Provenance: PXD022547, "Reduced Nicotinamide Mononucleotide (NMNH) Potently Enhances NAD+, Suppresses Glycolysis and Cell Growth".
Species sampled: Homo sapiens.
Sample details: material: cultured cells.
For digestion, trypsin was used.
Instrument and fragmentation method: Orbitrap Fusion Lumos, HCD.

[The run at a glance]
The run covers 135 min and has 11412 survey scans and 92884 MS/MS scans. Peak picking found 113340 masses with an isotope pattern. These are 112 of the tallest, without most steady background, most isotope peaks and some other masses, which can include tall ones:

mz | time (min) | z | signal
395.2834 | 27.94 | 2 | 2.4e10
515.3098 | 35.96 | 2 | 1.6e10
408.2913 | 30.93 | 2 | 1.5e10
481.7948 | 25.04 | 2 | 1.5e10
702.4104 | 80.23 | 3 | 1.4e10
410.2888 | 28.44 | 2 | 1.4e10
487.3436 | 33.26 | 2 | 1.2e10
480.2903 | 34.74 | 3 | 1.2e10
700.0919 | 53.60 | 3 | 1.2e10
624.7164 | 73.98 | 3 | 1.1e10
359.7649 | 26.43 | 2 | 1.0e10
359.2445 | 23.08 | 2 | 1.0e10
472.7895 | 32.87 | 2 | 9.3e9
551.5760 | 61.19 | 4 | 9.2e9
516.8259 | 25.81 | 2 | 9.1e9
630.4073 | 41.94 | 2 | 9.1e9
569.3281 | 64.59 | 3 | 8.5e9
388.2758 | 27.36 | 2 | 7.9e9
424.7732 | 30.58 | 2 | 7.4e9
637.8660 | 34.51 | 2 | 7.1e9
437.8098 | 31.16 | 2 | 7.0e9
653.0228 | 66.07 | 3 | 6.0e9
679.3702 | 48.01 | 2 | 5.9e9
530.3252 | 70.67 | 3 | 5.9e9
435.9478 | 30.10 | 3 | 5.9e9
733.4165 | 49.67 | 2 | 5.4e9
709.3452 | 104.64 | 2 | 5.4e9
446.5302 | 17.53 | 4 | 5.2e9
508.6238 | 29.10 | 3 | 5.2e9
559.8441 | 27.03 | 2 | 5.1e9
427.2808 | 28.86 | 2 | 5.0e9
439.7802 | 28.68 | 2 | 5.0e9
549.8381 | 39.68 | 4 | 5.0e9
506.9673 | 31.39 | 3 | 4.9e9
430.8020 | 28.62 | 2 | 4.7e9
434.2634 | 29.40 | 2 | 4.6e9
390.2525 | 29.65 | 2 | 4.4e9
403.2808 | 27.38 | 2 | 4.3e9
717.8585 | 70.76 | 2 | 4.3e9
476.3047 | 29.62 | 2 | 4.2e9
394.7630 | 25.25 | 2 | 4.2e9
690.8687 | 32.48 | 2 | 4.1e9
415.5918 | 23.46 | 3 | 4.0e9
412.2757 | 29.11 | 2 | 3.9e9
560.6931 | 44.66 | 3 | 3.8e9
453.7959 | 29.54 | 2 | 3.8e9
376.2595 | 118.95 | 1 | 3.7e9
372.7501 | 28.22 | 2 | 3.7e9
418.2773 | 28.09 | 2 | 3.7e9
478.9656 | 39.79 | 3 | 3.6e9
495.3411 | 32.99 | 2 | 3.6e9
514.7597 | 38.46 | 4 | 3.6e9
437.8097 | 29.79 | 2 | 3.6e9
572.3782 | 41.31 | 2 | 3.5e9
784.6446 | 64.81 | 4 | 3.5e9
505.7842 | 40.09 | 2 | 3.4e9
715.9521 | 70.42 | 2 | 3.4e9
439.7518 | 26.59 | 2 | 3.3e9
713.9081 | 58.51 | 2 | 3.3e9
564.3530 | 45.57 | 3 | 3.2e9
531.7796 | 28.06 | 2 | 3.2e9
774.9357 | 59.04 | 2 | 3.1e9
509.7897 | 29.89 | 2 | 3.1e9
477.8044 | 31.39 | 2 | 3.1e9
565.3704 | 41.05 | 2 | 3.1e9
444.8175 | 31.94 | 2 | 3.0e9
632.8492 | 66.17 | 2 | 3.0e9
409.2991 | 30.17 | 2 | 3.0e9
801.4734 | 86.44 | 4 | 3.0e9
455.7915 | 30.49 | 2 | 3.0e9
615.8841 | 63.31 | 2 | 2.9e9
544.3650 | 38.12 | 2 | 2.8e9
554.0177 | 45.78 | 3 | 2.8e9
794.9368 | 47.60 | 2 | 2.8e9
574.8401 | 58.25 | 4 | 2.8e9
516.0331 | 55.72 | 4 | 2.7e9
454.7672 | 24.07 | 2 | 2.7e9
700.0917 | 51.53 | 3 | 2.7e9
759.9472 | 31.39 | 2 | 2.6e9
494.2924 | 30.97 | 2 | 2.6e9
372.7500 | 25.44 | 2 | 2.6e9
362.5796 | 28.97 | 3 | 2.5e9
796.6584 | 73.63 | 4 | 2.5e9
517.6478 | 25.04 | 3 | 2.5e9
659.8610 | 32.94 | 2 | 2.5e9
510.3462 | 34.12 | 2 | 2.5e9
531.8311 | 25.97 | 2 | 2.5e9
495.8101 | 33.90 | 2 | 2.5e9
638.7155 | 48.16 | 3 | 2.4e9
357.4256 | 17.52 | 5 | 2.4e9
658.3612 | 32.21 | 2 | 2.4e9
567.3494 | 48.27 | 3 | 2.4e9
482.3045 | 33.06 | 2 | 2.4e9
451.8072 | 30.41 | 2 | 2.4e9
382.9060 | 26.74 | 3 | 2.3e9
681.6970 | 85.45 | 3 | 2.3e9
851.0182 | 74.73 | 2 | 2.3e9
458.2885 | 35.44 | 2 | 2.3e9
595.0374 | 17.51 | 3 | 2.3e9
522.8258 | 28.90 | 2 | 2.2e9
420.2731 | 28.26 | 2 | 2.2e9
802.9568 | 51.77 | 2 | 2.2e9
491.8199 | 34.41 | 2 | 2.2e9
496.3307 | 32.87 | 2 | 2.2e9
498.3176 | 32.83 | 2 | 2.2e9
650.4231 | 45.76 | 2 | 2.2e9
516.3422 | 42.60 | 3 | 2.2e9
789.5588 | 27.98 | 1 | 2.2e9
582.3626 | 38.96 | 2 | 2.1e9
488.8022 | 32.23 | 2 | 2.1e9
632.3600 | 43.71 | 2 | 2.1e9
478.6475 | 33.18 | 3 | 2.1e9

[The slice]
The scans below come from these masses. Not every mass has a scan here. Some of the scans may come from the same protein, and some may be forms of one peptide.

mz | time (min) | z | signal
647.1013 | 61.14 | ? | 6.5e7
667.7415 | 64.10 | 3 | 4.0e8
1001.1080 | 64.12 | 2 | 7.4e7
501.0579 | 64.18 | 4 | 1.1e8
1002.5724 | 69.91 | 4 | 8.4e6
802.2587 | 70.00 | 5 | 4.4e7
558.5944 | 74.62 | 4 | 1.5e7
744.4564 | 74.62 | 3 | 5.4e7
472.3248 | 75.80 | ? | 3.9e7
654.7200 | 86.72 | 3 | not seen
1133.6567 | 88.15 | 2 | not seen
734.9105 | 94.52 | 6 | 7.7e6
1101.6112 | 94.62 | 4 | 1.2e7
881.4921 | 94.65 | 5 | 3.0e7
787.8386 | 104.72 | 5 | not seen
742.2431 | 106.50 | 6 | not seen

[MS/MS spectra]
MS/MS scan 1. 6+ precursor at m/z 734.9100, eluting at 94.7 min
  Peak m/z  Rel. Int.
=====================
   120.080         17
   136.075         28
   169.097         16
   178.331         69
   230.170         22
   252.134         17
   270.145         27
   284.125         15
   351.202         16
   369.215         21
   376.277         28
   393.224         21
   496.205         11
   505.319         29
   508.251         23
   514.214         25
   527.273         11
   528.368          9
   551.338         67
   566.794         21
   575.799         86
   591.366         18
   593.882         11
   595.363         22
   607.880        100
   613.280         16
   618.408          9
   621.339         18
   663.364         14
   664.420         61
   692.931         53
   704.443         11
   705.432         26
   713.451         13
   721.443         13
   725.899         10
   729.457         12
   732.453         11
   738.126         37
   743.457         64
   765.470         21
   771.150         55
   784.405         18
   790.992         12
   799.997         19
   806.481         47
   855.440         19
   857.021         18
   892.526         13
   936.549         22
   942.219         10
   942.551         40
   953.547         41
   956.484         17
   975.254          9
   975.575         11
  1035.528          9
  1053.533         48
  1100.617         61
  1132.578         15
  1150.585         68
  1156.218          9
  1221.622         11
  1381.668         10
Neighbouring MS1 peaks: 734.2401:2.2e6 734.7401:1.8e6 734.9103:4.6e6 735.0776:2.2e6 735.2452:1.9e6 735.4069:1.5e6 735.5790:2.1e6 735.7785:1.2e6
Interpretation: [+229.1629]-K[+229.1629]QSLGELIGTLNAAK[+229.1629]VPADTEVVC[+57.0215]APPTAYIDFAR with an M+1 precursor, 99%
Fragment ions: y3+ +FAR = 393.224, y4+ +D = 508.251, y5+ +I = 621.339, y6+ +Y = 784.405, y7+ +A = 855.440, y8+ +T = 956.484, y9+ +P = 1053.533, y9++ = 527.273, y10+ +P = 1150.585, y10++ = 575.799, y11+ +A = 1221.622, y12+ +C[+57.0215] = 1381.668, b6++ = 551.338, b7++ +L = 607.880, b8++ +I = 664.420, b9++ +G = 692.931, b10++ +T = 743.457, b11++ +L = 799.997, b12++ +N = 857.021, b15+++ +AAK[+229.1629] = 738.126, b16++ +V = 1156.218, b16+++ = 771.150, b21+++ = 942.219, b22+++ +V = 975.254, y9-H2O+ = 1035.528, y10-H2O+ = 1132.578, y10-H2O++ = 566.794, b11-H2O++ = 790.992, int. PA = 169.097, int. PTA-H2O = 252.134, int. PTA = 270.145, int. PAD = 284.125, int. PADTE = 514.214, int. AK[+229.1629]V = 528.368, int. PADTEV = 613.280, immonium F = 120.080, immonium Y = 136.075, cleaved tag = 230.170, b21+++ iso1 = 942.551

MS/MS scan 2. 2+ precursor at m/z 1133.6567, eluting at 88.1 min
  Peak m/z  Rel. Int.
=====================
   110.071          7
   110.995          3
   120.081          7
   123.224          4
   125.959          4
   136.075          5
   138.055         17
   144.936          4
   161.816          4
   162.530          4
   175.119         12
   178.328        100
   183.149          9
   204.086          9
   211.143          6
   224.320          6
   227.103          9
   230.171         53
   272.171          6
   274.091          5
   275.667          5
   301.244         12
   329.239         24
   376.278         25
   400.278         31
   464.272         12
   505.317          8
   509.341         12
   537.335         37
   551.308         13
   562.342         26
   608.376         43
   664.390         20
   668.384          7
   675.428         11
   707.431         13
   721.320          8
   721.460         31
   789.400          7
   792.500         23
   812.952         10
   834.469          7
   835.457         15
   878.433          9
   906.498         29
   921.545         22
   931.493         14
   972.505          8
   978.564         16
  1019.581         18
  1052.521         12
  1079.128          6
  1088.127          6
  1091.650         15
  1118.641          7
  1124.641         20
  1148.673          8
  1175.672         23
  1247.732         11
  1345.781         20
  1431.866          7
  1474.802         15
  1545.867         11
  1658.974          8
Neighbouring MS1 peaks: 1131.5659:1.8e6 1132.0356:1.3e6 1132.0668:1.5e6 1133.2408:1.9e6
Interpretation: [+229.1629]-VAHALAEGLGVIAC[+57.0215]IGEK[+229.1629], 99%
Fragment ions: y1+ +K[+229.1629] = 376.278, y2+ +E = 505.317, y3+ +G = 562.342, y4+ +I = 675.428, y5+ +C[+57.0215] = 835.457, y6+ +A = 906.498, y7+ +I = 1019.581, y8+ +V = 1118.641, y9+ +G = 1175.672, y11+ +GL = 1345.781, y12+ +E = 1474.802, y13+ +A = 1545.867, b1+ +[+229.1629]-V = 329.239, b2+ +A = 400.278, b3+ +H = 537.335, b4+ +A = 608.376, b5+ +L = 721.460, b6+ +A = 792.500, b7+ +E = 921.545, b8+ +G = 978.564, b9+ +L = 1091.650, b10+ +G = 1148.673, b11+ +V = 1247.732, b13+ +IA = 1431.866, y11-H2O++ = 664.390, b13-H2O++ = 707.431, a1+ = 301.244, a3+ = 509.341, precursor-H2O++ = 1124.641, immonium H = 110.071, cleaved tag = 230.171

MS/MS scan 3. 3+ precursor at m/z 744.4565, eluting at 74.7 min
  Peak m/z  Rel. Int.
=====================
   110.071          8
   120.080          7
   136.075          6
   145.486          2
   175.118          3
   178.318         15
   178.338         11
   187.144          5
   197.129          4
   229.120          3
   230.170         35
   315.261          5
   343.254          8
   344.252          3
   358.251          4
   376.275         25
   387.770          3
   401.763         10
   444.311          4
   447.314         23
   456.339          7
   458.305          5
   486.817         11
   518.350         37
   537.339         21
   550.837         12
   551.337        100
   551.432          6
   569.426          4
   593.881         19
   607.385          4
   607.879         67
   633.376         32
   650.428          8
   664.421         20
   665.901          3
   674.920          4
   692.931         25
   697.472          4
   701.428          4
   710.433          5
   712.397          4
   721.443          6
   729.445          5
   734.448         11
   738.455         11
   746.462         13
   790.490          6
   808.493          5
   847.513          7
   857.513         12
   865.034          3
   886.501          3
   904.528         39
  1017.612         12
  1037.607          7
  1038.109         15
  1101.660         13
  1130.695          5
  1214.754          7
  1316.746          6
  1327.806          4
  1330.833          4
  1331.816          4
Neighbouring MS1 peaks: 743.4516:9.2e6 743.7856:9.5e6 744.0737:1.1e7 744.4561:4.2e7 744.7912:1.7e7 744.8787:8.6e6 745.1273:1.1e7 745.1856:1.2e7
Interpretation: [+229.1629]-K[+229.1629]QSLGELIGTLN[+0.9840]AAK[+229.1629], 99%
Fragment ions: y1+ +K[+229.1629] = 376.275, y2+ +A = 447.314, y3+ +A = 518.350, y4+ +N[+0.9840] = 633.376, y5+ +L = 746.462, y6+ +T = 847.513, y7+ +G = 904.528, y8+ +I = 1017.612, y9+ +L = 1130.695, b2++ +[+229.1629]-K[+229.1629]Q = 358.251, b3++ +S = 401.763, b4++ +L = 458.305, b5++ +G = 486.817, b6+ +E = 1101.660, b6++ = 551.337, b7+ +L = 1214.754, b7++ = 607.879, b8++ +I = 664.421, b9++ +G = 692.931, b12++ +TLN[+0.9840] = 857.513, b2-H2O+ = 697.472, b10-H2O++ = 734.448, precursor-H2O+++ = 738.455, int. LN[+0.9840] = 229.120, cleaved tag = 230.170

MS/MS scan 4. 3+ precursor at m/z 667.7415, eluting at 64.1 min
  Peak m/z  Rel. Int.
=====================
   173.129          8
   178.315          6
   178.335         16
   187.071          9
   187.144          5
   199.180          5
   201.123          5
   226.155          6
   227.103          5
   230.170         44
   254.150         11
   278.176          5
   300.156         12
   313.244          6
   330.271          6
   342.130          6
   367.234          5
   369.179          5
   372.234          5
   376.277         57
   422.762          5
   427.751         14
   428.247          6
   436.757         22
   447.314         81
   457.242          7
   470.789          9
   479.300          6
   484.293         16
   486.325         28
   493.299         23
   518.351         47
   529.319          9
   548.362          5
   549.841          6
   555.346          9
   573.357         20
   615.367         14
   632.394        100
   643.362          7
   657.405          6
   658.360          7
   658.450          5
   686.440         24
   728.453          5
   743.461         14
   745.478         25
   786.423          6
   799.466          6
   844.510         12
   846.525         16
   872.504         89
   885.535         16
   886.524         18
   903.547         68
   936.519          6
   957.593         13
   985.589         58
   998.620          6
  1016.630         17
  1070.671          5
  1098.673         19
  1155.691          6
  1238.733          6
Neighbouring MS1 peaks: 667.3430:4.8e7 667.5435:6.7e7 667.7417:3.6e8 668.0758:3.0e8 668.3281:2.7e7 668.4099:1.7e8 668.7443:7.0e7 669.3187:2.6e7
Compared with scan 3, the neutral mass is about 230.15 Da lighter. Shared peaks include that scan's y1+, y2+ and y3+.
Interpretation: K[+229.1629]QSLGELIGTLNAAK[+229.1629], 95%
Fragment ions: y1+ +K[+229.1629] = 376.277, y2+ +A = 447.314, y3+ +A = 518.351, y4+ +N = 632.394, y5+ +L = 745.478, y6+ +T = 846.525, y7+ +G = 903.547, y8+ +I = 1016.630, b2+ +K[+229.1629]Q = 486.325, b3+ +S = 573.357, b4+ +L = 686.440, b5+ +G = 743.461, b5++ = 372.234, b6+ +E = 872.504, b6++ = 436.757, b7+ +L = 985.589, b7++ = 493.299, b8+ +I = 1098.673, b8++ = 549.841, b9+ +G = 1155.691, y4-NH3+ = 615.367, y5-NH3+ = 728.453, y7-H2O+ = 885.535, y7-NH3+ = 886.524, y8-H2O+ = 998.620, b3-H2O+ = 555.346, b3-H2O++ = 278.176, b6-H2O++ = 427.751, b6-NH3++ = 428.247, b7-H2O++ = 484.293, b10-H2O+ = 1238.733, a1+ = 330.271, a4+ = 658.450, a6+ = 844.510, a7+ = 957.593, int. SL-CO = 173.129, int. GE = 187.071, int. SL = 201.123, int. LGE = 300.156, cleaved tag = 230.170

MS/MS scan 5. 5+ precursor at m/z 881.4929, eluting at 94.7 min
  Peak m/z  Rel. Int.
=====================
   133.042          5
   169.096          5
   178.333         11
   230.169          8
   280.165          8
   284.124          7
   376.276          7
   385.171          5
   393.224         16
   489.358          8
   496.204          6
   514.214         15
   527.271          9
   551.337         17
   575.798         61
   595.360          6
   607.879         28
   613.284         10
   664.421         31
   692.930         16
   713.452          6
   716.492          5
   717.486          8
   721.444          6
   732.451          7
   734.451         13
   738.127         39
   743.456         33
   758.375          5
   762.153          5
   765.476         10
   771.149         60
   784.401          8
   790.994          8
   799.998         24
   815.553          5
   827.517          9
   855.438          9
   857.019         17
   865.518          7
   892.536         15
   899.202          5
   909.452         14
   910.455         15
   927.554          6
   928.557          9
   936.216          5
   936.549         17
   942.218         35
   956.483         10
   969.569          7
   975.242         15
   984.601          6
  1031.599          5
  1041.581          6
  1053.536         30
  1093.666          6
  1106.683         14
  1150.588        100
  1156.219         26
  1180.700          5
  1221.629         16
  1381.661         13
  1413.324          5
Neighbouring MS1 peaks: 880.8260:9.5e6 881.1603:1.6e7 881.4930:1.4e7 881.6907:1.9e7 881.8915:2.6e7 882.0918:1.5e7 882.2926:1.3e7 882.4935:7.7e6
Against scan 3, this peptide measures about 2172.08 Da heavier. The peaks in common include that scan's b6++, b7++, b8++ and b9++.
Interpretation: [+229.1629]-K[+229.1629]QSLGELIGTLNAAK[+229.1629]VPADTEVVC[+57.0215]APPTAYIDFAR, 99%
Fragment ions: y3+ +FAR = 393.224, y6+ +YID = 784.401, y7+ +A = 855.438, y8+ +T = 956.483, y9+ +P = 1053.536, y9++ = 527.271, y10+ +P = 1150.588, y10++ = 575.798, y11+ +A = 1221.629, y12+ +C[+57.0215] = 1381.661, b6++ = 551.337, b7++ +L = 607.879, b8++ +I = 664.421, b9++ +G = 692.930, b10++ +T = 743.456, b11++ +L = 799.998, b12++ +N = 857.019, b13++ +A = 892.536, b15++ +AK[+229.1629] = 1106.683, b15+++ = 738.127, b16++ +V = 1156.219, b16+++ = 771.149, b19+++ +PAD = 865.518, b20+++ +T = 899.202, b21+++ +E = 942.218, b22+++ +V = 975.242, b10-H2O++ = 734.451, b11-H2O++ = 790.994, int. PA = 169.096, int. PAD = 284.124, int. PADT = 385.171, int. PADTE = 514.214, int. PADTEV = 613.284, immonium C(cam) = 133.042, cleaved tag = 230.169

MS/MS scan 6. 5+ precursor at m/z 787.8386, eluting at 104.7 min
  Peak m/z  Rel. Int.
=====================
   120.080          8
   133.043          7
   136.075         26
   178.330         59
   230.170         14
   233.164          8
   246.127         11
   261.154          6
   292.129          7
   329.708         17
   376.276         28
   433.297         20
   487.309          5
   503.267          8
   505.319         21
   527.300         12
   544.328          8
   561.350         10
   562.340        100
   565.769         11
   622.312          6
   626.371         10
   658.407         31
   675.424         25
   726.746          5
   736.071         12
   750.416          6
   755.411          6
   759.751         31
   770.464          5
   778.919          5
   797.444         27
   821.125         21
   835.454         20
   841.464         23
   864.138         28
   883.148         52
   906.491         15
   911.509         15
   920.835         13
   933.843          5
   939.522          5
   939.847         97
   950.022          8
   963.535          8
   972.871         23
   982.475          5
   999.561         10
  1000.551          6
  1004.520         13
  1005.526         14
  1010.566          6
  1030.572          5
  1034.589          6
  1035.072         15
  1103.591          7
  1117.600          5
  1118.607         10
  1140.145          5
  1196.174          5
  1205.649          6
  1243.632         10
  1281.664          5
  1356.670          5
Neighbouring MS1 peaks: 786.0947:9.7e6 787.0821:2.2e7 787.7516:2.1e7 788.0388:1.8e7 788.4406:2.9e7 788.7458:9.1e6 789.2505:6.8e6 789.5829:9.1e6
Relative to scan 2, the neutral mass is about 1668.86 Da heavier. Shared peaks include that scan's y1+, y2+, y3+, y4+, y5+ and y6+.
Interpretation: [+229.1629]-HVFGESDELIGQK[+229.1629]VAHALAEGLGVIAC[+57.0215]IGEK[+229.1629], 99%
Fragment ions: y1+ +K[+229.1629] = 376.276, y2+ +E = 505.319, y3+ +G = 562.340, y4+ +I = 675.424, y5+ +C[+57.0215] = 835.454, y6+ +A = 906.491, b8++ = 565.769, b9++ +L = 622.312, b13++ = 950.022, b14++ +V = 999.561, b15++ +A = 1035.072, b16+++ +H = 736.071, b17+++ +A = 759.751, b18+++ +L = 797.444, b19+++ +A = 821.125, b20+++ +E = 864.138, b21+++ +G = 883.148, b22+++ +L = 920.835, b23+++ +G = 939.847, b24+++ +V = 972.871, b25+++ +I = 1010.566, y2-H2O+ = 487.309, y3-H2O+ = 544.328, immonium F = 120.080, immonium C(cam) = 133.043, cleaved tag = 230.170

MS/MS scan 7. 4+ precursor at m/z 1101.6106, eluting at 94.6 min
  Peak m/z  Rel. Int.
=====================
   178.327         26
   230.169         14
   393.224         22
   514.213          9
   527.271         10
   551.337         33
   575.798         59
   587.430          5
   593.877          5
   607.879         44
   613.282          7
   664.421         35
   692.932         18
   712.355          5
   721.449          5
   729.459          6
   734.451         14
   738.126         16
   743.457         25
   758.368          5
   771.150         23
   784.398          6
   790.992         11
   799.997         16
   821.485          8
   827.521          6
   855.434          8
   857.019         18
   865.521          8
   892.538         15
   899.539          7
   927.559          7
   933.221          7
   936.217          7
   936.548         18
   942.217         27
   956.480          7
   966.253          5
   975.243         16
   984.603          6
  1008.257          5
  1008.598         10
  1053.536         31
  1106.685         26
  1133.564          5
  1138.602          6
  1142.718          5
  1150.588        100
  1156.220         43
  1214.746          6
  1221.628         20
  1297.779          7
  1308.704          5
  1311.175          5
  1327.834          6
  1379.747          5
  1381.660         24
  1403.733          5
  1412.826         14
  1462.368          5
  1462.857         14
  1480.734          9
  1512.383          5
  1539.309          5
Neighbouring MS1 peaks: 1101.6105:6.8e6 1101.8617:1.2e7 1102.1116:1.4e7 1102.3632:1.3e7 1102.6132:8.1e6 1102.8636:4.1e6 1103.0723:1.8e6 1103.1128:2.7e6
The same neutral mass as scan 5, at another charge and at about the same time. Shared peaks include that scan's y7+, y8+, y9+, y9++, y10+, y10++, y11+ and y12+.
Interpretation: [+229.1629]-K[+229.1629]QSLGELIGTLNAAK[+229.1629]VPADTEVVC[+57.0215]APPTAYIDFAR, 99%
Fragment ions: y3+ +FAR = 393.224, y6+ +YID = 784.398, y7+ +A = 855.434, y8+ +T = 956.480, y9+ +P = 1053.536, y9++ = 527.271, y10+ +P = 1150.588, y10++ = 575.798, y11+ +A = 1221.628, y12+ +C[+57.0215] = 1381.660, y13+ +V = 1480.734, b1+ +[+229.1629]-K[+229.1629] = 587.430, b6++ = 551.337, b7+ +L = 1214.746, b7++ = 607.879, b8+ +I = 1327.834, b8++ = 664.421, b9++ +G = 692.932, b10++ +T = 743.457, b11++ +L = 799.997, b12++ +N = 857.019, b13++ +A = 892.538, b15++ +AK[+229.1629] = 1106.685, b15+++ = 738.126, b16++ +V = 1156.220, b16+++ = 771.150, b19++ +PAD = 1297.779, b19+++ = 865.521, b21++ +TE = 1412.826, b21+++ = 942.217, b22++ +V = 1462.368, b22+++ = 975.243, b23+++ +V = 1008.257, y10-NH3+ = 1133.564, b10-H2O++ = 734.451, b11-H2O++ = 790.992, int. PADTE = 514.213, int. PADTEV = 613.282, cleaved tag = 230.169, b23+++ iso1 = 1008.598

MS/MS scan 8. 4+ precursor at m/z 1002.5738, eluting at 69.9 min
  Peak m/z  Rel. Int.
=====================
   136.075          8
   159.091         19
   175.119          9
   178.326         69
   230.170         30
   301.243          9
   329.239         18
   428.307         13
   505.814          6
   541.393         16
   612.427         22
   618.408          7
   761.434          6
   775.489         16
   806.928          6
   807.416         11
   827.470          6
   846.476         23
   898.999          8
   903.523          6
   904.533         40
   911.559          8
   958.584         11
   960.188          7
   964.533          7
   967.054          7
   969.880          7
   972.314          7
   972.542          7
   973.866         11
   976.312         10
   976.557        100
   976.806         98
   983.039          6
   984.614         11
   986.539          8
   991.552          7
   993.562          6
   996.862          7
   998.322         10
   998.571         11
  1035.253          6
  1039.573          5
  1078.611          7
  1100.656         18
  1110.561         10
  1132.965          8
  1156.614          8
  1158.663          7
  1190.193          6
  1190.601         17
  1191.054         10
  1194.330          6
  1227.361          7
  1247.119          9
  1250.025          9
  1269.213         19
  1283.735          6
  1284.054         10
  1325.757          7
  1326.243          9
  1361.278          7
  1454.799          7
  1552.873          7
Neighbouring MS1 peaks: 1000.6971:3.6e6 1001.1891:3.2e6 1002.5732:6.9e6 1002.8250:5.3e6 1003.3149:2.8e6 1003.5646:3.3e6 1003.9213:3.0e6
Interpretation: [+229.1629]-VVLAYEPVWAIGTGK[+229.1629]TATPQQAQEVHEK[+229.1629]LR, 99%
Fragment ions: y1+ +R = 175.119, y5+ = 911.559, y6++ +V = 505.814, y12++ = 846.476, y15++ +TAT = 983.039, y17++ +GK[+229.1629] = 1190.193, y18+++ +T = 827.470, y19++ +G = 1269.213, y20++ +I = 1325.757, y21++ +A = 1361.278, y22+++ +W = 969.880, y24+++ +PV = 1035.253, b1+ +[+229.1629]-V = 329.239, b2+ +V = 428.307, b3+ +L = 541.393, b4+ +A = 612.427, b5+ +Y = 775.489, b6+ +E = 904.533, b8+ +PV = 1100.656, b18++ = 1158.663, b26+++ = 1078.611, b21-H2O++ = 1326.243, a1+ = 301.243, precursor-NH3++++ = 998.322, immonium Y = 136.075, immonium W = 159.091, cleaved tag = 230.170, precursor-NH3++++ iso1 = 998.571

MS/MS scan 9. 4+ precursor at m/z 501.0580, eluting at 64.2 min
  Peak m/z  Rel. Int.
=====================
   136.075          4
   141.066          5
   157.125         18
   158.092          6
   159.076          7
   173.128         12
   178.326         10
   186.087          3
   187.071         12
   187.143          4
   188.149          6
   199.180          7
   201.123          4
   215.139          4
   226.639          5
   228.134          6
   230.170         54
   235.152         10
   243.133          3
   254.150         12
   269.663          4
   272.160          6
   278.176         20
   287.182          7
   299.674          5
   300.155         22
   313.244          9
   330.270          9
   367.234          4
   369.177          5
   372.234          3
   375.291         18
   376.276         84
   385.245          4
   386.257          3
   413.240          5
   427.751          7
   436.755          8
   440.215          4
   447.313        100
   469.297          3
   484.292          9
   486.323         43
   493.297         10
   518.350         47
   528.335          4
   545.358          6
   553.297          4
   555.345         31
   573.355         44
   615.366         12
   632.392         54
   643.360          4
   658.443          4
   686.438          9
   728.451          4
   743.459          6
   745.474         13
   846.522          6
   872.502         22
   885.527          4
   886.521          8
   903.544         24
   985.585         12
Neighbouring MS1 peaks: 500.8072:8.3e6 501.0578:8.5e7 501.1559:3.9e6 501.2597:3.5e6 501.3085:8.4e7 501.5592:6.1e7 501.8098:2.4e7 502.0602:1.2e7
The same neutral mass as scan 4, at another charge and at about the same time. Shared peaks include scan 4's b7++, y1+, y2+, y3+, y4+, y5+, y6+ and y7+.
Interpretation: K[+229.1629]QSLGELIGTLNAAK[+229.1629], 95%
Fragment ions: y1+ +K[+229.1629] = 376.276, y2+ +A = 447.313, y3+ +A = 518.350, y4+ +N = 632.392, y5+ +L = 745.474, y6+ +T = 846.522, y7+ +G = 903.544, b2+ +K[+229.1629]Q = 486.323, b3+ +S = 573.355, b3++ = 287.182, b4+ +L = 686.438, b5+ +G = 743.459, b5++ = 372.234, b6+ +E = 872.502, b6++ = 436.755, b7+ +L = 985.585, b7++ = 493.297, y4-NH3+ = 615.366, y5-NH3+ = 728.451, y7-H2O+ = 885.527, y7-NH3+ = 886.521, b2-NH3+ = 469.297, b2-NH3++ = 235.152, b3-H2O+ = 555.345, b3-H2O++ = 278.176, b6-H2O++ = 427.751, b7-H2O++ = 484.292, a1+ = 330.270, a3+ = 545.358, a4+ = 658.443, int. GT-H2O = 141.066, int. NA-CO = 158.092, int. GT = 159.076, int. SL-CO = 173.128, int. NA = 186.087, int. GE = 187.071, int. TL-CO = 187.143, int. SL = 201.123, int. TL = 215.139, int. LN = 228.134, int. EL = 243.133, int. IGT-H2O = 254.150, int. IGT = 272.160, int. LGE = 300.155, int. LIGT = 385.245, int. LGEL = 413.240, cleaved tag = 230.170

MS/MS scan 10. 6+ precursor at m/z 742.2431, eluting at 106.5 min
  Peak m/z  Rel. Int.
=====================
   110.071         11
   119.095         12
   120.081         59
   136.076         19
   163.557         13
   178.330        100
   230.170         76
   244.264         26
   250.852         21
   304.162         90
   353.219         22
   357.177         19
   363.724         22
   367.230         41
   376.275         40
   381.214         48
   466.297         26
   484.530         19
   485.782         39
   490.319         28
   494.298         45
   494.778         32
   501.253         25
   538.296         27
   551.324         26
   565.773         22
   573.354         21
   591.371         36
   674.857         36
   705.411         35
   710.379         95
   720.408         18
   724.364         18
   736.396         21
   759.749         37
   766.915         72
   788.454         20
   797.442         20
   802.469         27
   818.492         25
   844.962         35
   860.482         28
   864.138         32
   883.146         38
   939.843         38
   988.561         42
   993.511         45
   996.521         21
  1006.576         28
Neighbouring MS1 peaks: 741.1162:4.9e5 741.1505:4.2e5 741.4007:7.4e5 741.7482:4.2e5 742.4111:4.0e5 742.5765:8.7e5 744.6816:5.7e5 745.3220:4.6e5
Compared with scan 6, this peptide measures about 513.26 Da heavier. Recurring here: scan 6's b8++, b17+++, b18+++, b20+++, b21+++ and b23+++.
Interpretation: [+229.1629]-HVFGESDELIGQK[+229.1629]VAHALAEGLGVIAC[+57.0215]IGEK[+229.1629]LDER, 90%
Fragment ions: y2+ +ER = 304.162, y7++ = 538.296, y9++ +C[+57.0215]I = 674.857, y10++ +A = 710.379, y11++ +I = 766.915, y13++ +GV = 844.962, b1+ +[+229.1629]-H = 367.230, b2+ +V = 466.297, b7++ = 501.253, b8++ +E = 565.773, b17+++ = 759.749, b18+++ +L = 797.442, b20+++ +AE = 864.138, b21+++ +G = 883.146, b23+++ +LG = 939.843, int. EGLG = 357.177, immonium H = 110.071, immonium F = 120.081, cleaved tag = 230.170

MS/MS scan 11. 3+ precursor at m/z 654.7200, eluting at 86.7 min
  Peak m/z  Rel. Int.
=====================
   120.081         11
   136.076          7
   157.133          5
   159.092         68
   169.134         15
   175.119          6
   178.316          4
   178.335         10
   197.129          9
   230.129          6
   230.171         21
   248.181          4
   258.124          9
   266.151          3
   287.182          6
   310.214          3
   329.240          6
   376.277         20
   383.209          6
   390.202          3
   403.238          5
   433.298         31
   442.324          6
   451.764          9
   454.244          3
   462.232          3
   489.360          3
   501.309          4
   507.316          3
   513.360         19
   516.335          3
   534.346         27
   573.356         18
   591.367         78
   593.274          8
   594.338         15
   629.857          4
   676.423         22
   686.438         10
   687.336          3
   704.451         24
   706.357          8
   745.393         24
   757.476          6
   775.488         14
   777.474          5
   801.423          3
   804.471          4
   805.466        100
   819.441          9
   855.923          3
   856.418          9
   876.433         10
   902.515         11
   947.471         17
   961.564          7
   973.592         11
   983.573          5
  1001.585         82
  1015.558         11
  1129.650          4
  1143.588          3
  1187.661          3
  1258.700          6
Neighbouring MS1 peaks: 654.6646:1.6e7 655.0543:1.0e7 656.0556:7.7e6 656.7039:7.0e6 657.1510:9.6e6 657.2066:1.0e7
Interpretation: [+229.1629]-VLAYEPVWAIGTGK[+229.1629], 99%
Fragment ions: y1+ +K[+229.1629] = 376.277, y2+ +G = 433.298, y3+ +T = 534.346, y4+ +G = 591.367, y5+ +I = 704.451, y6+ +A = 775.488, y7+ +W = 961.564, b1+ +[+229.1629]-V = 329.240, b2+ +L = 442.324, b3+ +A = 513.360, b4+ +Y = 676.423, b5+ +E = 805.466, b6+ +P = 902.515, b7+ +V = 1001.585, b8+ +W = 1187.661, b9+ +A = 1258.700, y3-H2O+ = 516.335, y4-H2O+ = 573.356, y4-H2O++ = 287.182, y5-H2O+ = 686.438, y6-H2O+ = 757.476, b7-H2O+ = 983.573, a5+ = 777.474, a7+ = 973.592, int. PV-CO = 169.134, int. PV = 197.129, int. WA-CO = 230.129, int. WA = 258.124, int. PVW = 383.209, int. PVWA = 454.244, immonium Y = 136.076, immonium W = 159.092, cleaved tag = 230.171

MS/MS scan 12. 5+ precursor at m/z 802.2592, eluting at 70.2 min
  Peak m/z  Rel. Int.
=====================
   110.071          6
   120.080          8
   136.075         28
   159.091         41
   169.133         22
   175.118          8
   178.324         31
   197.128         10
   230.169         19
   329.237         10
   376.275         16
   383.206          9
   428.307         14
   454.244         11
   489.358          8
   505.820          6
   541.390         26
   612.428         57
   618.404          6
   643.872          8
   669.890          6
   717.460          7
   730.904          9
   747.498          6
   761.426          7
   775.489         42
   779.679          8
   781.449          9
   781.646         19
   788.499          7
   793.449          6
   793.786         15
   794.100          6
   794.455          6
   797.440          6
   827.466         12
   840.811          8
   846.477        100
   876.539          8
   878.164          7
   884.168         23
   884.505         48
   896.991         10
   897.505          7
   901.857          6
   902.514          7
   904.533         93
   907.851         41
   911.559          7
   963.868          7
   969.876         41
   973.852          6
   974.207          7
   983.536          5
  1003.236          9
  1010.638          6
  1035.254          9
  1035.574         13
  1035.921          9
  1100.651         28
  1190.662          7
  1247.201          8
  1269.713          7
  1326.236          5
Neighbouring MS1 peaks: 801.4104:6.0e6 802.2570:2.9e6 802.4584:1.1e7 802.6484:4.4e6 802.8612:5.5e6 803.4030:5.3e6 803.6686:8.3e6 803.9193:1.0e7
Same neutral mass as scan 8, in a different charge state and at about the same time. Shared peaks include scan 8's b8+, y1+, y5+, y6++, y12++, y18+++, y22+++ and y24+++.
Interpretation: [+229.1629]-VVLAYEPVWAIGTGK[+229.1629]TATPQQAQEVHEK[+229.1629]LR, 99%
Fragment ions: y1+ +R = 175.118, y5+ = 911.559, y6+ +V = 1010.638, y6++ = 505.820, y9++ +AQE = 669.890, y12++ +PQQ = 846.477, y13++ +T = 896.991, y17+++ = 793.786, y18+++ +T = 827.466, y20+++ +IG = 884.168, y21+++ +A = 907.851, y22+++ +W = 969.876, y24+++ +PV = 1035.254, b1+ +[+229.1629]-V = 329.237, b2+ +V = 428.307, b3+ +L = 541.390, b4+ +A = 612.428, b5+ +Y = 775.489, b6+ +E = 904.533, b8+ +PV = 1100.651, b21-H2O++ = 1326.236, a5+ = 747.498, a6+ = 876.539, int. PV-CO = 169.133, int. PV = 197.128, int. PVW = 383.206, int. PVWA = 454.244, immonium H = 110.071, immonium Y = 136.075, immonium W = 159.091, cleaved tag = 230.169, y20+++ iso1 = 884.505

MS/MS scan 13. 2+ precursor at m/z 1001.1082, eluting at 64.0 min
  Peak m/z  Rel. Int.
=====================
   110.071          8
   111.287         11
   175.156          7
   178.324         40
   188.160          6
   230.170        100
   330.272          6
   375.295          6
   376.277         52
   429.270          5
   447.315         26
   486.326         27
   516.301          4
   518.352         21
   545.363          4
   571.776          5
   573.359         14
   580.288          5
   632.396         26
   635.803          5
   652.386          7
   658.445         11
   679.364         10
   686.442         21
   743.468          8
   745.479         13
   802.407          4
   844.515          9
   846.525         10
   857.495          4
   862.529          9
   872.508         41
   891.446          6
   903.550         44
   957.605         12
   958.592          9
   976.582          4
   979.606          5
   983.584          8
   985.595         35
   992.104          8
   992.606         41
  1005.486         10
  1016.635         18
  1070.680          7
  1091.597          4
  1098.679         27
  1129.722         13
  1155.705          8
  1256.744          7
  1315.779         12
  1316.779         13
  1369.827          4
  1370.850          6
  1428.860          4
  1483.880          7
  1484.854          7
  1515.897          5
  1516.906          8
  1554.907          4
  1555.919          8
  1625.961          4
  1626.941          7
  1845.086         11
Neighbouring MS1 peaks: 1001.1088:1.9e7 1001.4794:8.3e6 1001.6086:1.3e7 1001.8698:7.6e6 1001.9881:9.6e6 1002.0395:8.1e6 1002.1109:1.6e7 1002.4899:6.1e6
Same neutral mass as scan 4, in a different charge state and at about the same time. The peaks in common include that scan's y1+, y2+, y3+, y4+, y5+, y6+, y7+ and y8+.
Interpretation: K[+229.1629]QSLGELIGTLNAAK[+229.1629], 99%
Fragment ions: y1+ +K[+229.1629] = 376.277, y2+ +A = 447.315, y3+ +A = 518.352, y4+ +N = 632.396, y5+ +L = 745.479, y6+ +T = 846.525, y7+ +G = 903.550, y8+ +I = 1016.635, y9+ +L = 1129.722, y11+ +GE = 1315.779, y12+ +L = 1428.860, y13+ +S = 1515.897, b2+ +K[+229.1629]Q = 486.326, b3+ +S = 573.359, b4+ +L = 686.442, b5+ +G = 743.468, b6+ +E = 872.508, b7+ +L = 985.595, b8+ +I = 1098.679, b9+ +G = 1155.705, b10+ +T = 1256.744, b11+ +L = 1369.827, b12+ +N = 1483.880, b13+ +A = 1554.907, b14+ +A = 1625.961, y14-NH3+ = 1626.941, a1+ = 330.272, a3+ = 545.363, a4+ = 658.445, a6+ = 844.515, a8+ = 1070.680, precursor-H2O++ = 992.104, precursor-NH3++ = 992.606, cleaved tag = 230.170, y11+ iso1 = 1316.779, y13+ iso1 = 1516.906

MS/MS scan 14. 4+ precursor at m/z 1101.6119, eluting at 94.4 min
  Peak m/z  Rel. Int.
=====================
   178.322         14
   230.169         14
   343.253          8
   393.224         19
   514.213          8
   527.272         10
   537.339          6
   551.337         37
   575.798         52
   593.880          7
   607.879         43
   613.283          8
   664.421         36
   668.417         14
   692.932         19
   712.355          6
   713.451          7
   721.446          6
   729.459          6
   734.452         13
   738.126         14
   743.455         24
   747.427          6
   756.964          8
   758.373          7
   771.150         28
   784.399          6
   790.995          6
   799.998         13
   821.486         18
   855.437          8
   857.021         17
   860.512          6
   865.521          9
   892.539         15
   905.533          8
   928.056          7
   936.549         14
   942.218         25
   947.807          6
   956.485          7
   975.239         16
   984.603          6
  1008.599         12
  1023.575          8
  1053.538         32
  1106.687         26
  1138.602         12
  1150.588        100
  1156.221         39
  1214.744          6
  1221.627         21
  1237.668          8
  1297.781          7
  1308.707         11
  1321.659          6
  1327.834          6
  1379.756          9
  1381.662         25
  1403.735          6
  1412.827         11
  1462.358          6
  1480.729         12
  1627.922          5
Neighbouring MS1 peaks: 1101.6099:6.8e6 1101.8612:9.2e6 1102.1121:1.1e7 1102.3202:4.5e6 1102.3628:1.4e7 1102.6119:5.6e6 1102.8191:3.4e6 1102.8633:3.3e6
The same precursor as scan 7 and at about the same time. Shared peaks include scan 7's y8+, y9+, y9++, y10+, y10++, y11+, y12+ and y13+.
Interpretation: [+229.1629]-K[+229.1629]QSLGELIGTLNAAK[+229.1629]VPADTEVVC[+57.0215]APPTAYIDFAR, 99%
Fragment ions: y3+ +FAR = 393.224, y6+ +YID = 784.399, y7+ +A = 855.437, y8+ +T = 956.485, y9+ +P = 1053.538, y9++ = 527.272, y10+ +P = 1150.588, y10++ = 575.798, y11+ +A = 1221.627, y12+ +C[+57.0215] = 1381.662, y13+ +V = 1480.729, b6++ = 551.337, b7+ +L = 1214.744, b7++ = 607.879, b8+ +I = 1327.834, b8++ = 664.421, b9++ +G = 692.932, b10++ +T = 743.455, b11++ +L = 799.998, b12++ +N = 857.021, b13++ +A = 892.539, b14++ +A = 928.056, b15++ +K[+229.1629] = 1106.687, b15+++ = 738.126, b16++ +V = 1156.221, b16+++ = 771.150, b19++ +PAD = 1297.781, b19+++ = 865.521, b21++ +TE = 1412.827, b21+++ = 942.218, b22++ +V = 1462.358, b22+++ = 975.239, b10-H2O++ = 734.452, b11-H2O++ = 790.995, int. PADTE = 514.213, int. PADTEV = 613.283, cleaved tag = 230.169

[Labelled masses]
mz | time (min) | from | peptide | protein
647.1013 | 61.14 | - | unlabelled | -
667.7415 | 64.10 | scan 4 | K[+229.1629]QSLGELIGTLNAAK[+229.1629] | TPI1
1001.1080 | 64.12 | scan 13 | K[+229.1629]QSLGELIGTLNAAK[+229.1629] | TPI1
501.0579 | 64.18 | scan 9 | K[+229.1629]QSLGELIGTLNAAK[+229.1629] | TPI1
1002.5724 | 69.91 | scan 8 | [+229.1629]-VVLAYEPVWAIGTGK[+229.1629]TATPQQAQEVHEK[+229.1629]LR | TPI1
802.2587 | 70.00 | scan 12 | [+229.1629]-VVLAYEPVWAIGTGK[+229.1629]TATPQQAQEVHEK[+229.1629]LR | TPI1
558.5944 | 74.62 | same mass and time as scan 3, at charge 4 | [+229.1629]-K[+229.1629]QSLGELIGTLN[+0.9840]AAK[+229.1629] | TPI1
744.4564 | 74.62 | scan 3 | [+229.1629]-K[+229.1629]QSLGELIGTLN[+0.9840]AAK[+229.1629] | TPI1
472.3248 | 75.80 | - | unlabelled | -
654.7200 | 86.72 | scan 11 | [+229.1629]-VLAYEPVWAIGTGK[+229.1629] | TPI1
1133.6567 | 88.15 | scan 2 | [+229.1629]-VAHALAEGLGVIAC[+57.0215]IGEK[+229.1629] | TPI1
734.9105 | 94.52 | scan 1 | [+229.1629]-K[+229.1629]QSLGELIGTLNAAK[+229.1629]VPADTEVVC[+57.0215]APPTAYIDFAR with an M+1 precursor | TPI1
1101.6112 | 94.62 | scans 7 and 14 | [+229.1629]-K[+229.1629]QSLGELIGTLNAAK[+229.1629]VPADTEVVC[+57.0215]APPTAYIDFAR | TPI1
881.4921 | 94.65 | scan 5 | [+229.1629]-K[+229.1629]QSLGELIGTLNAAK[+229.1629]VPADTEVVC[+57.0215]APPTAYIDFAR | TPI1
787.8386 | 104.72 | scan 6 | [+229.1629]-HVFGESDELIGQK[+229.1629]VAHALAEGLGVIAC[+57.0215]IGEK[+229.1629] | TPI1
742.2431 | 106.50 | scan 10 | [+229.1629]-HVFGESDELIGQK[+229.1629]VAHALAEGLGVIAC[+57.0215]IGEK[+229.1629]LDER | TPI1

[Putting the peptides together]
- Scans 1, 2, 3, 4, 5, 6, 7, 8, 9, 10, 11, 12, 13 and 14: 7 peptides of Triosephosphate isomerase (TPI1, P60174). These scans cover residues 19-53, 101-135 and 161-190 of its 249 residues.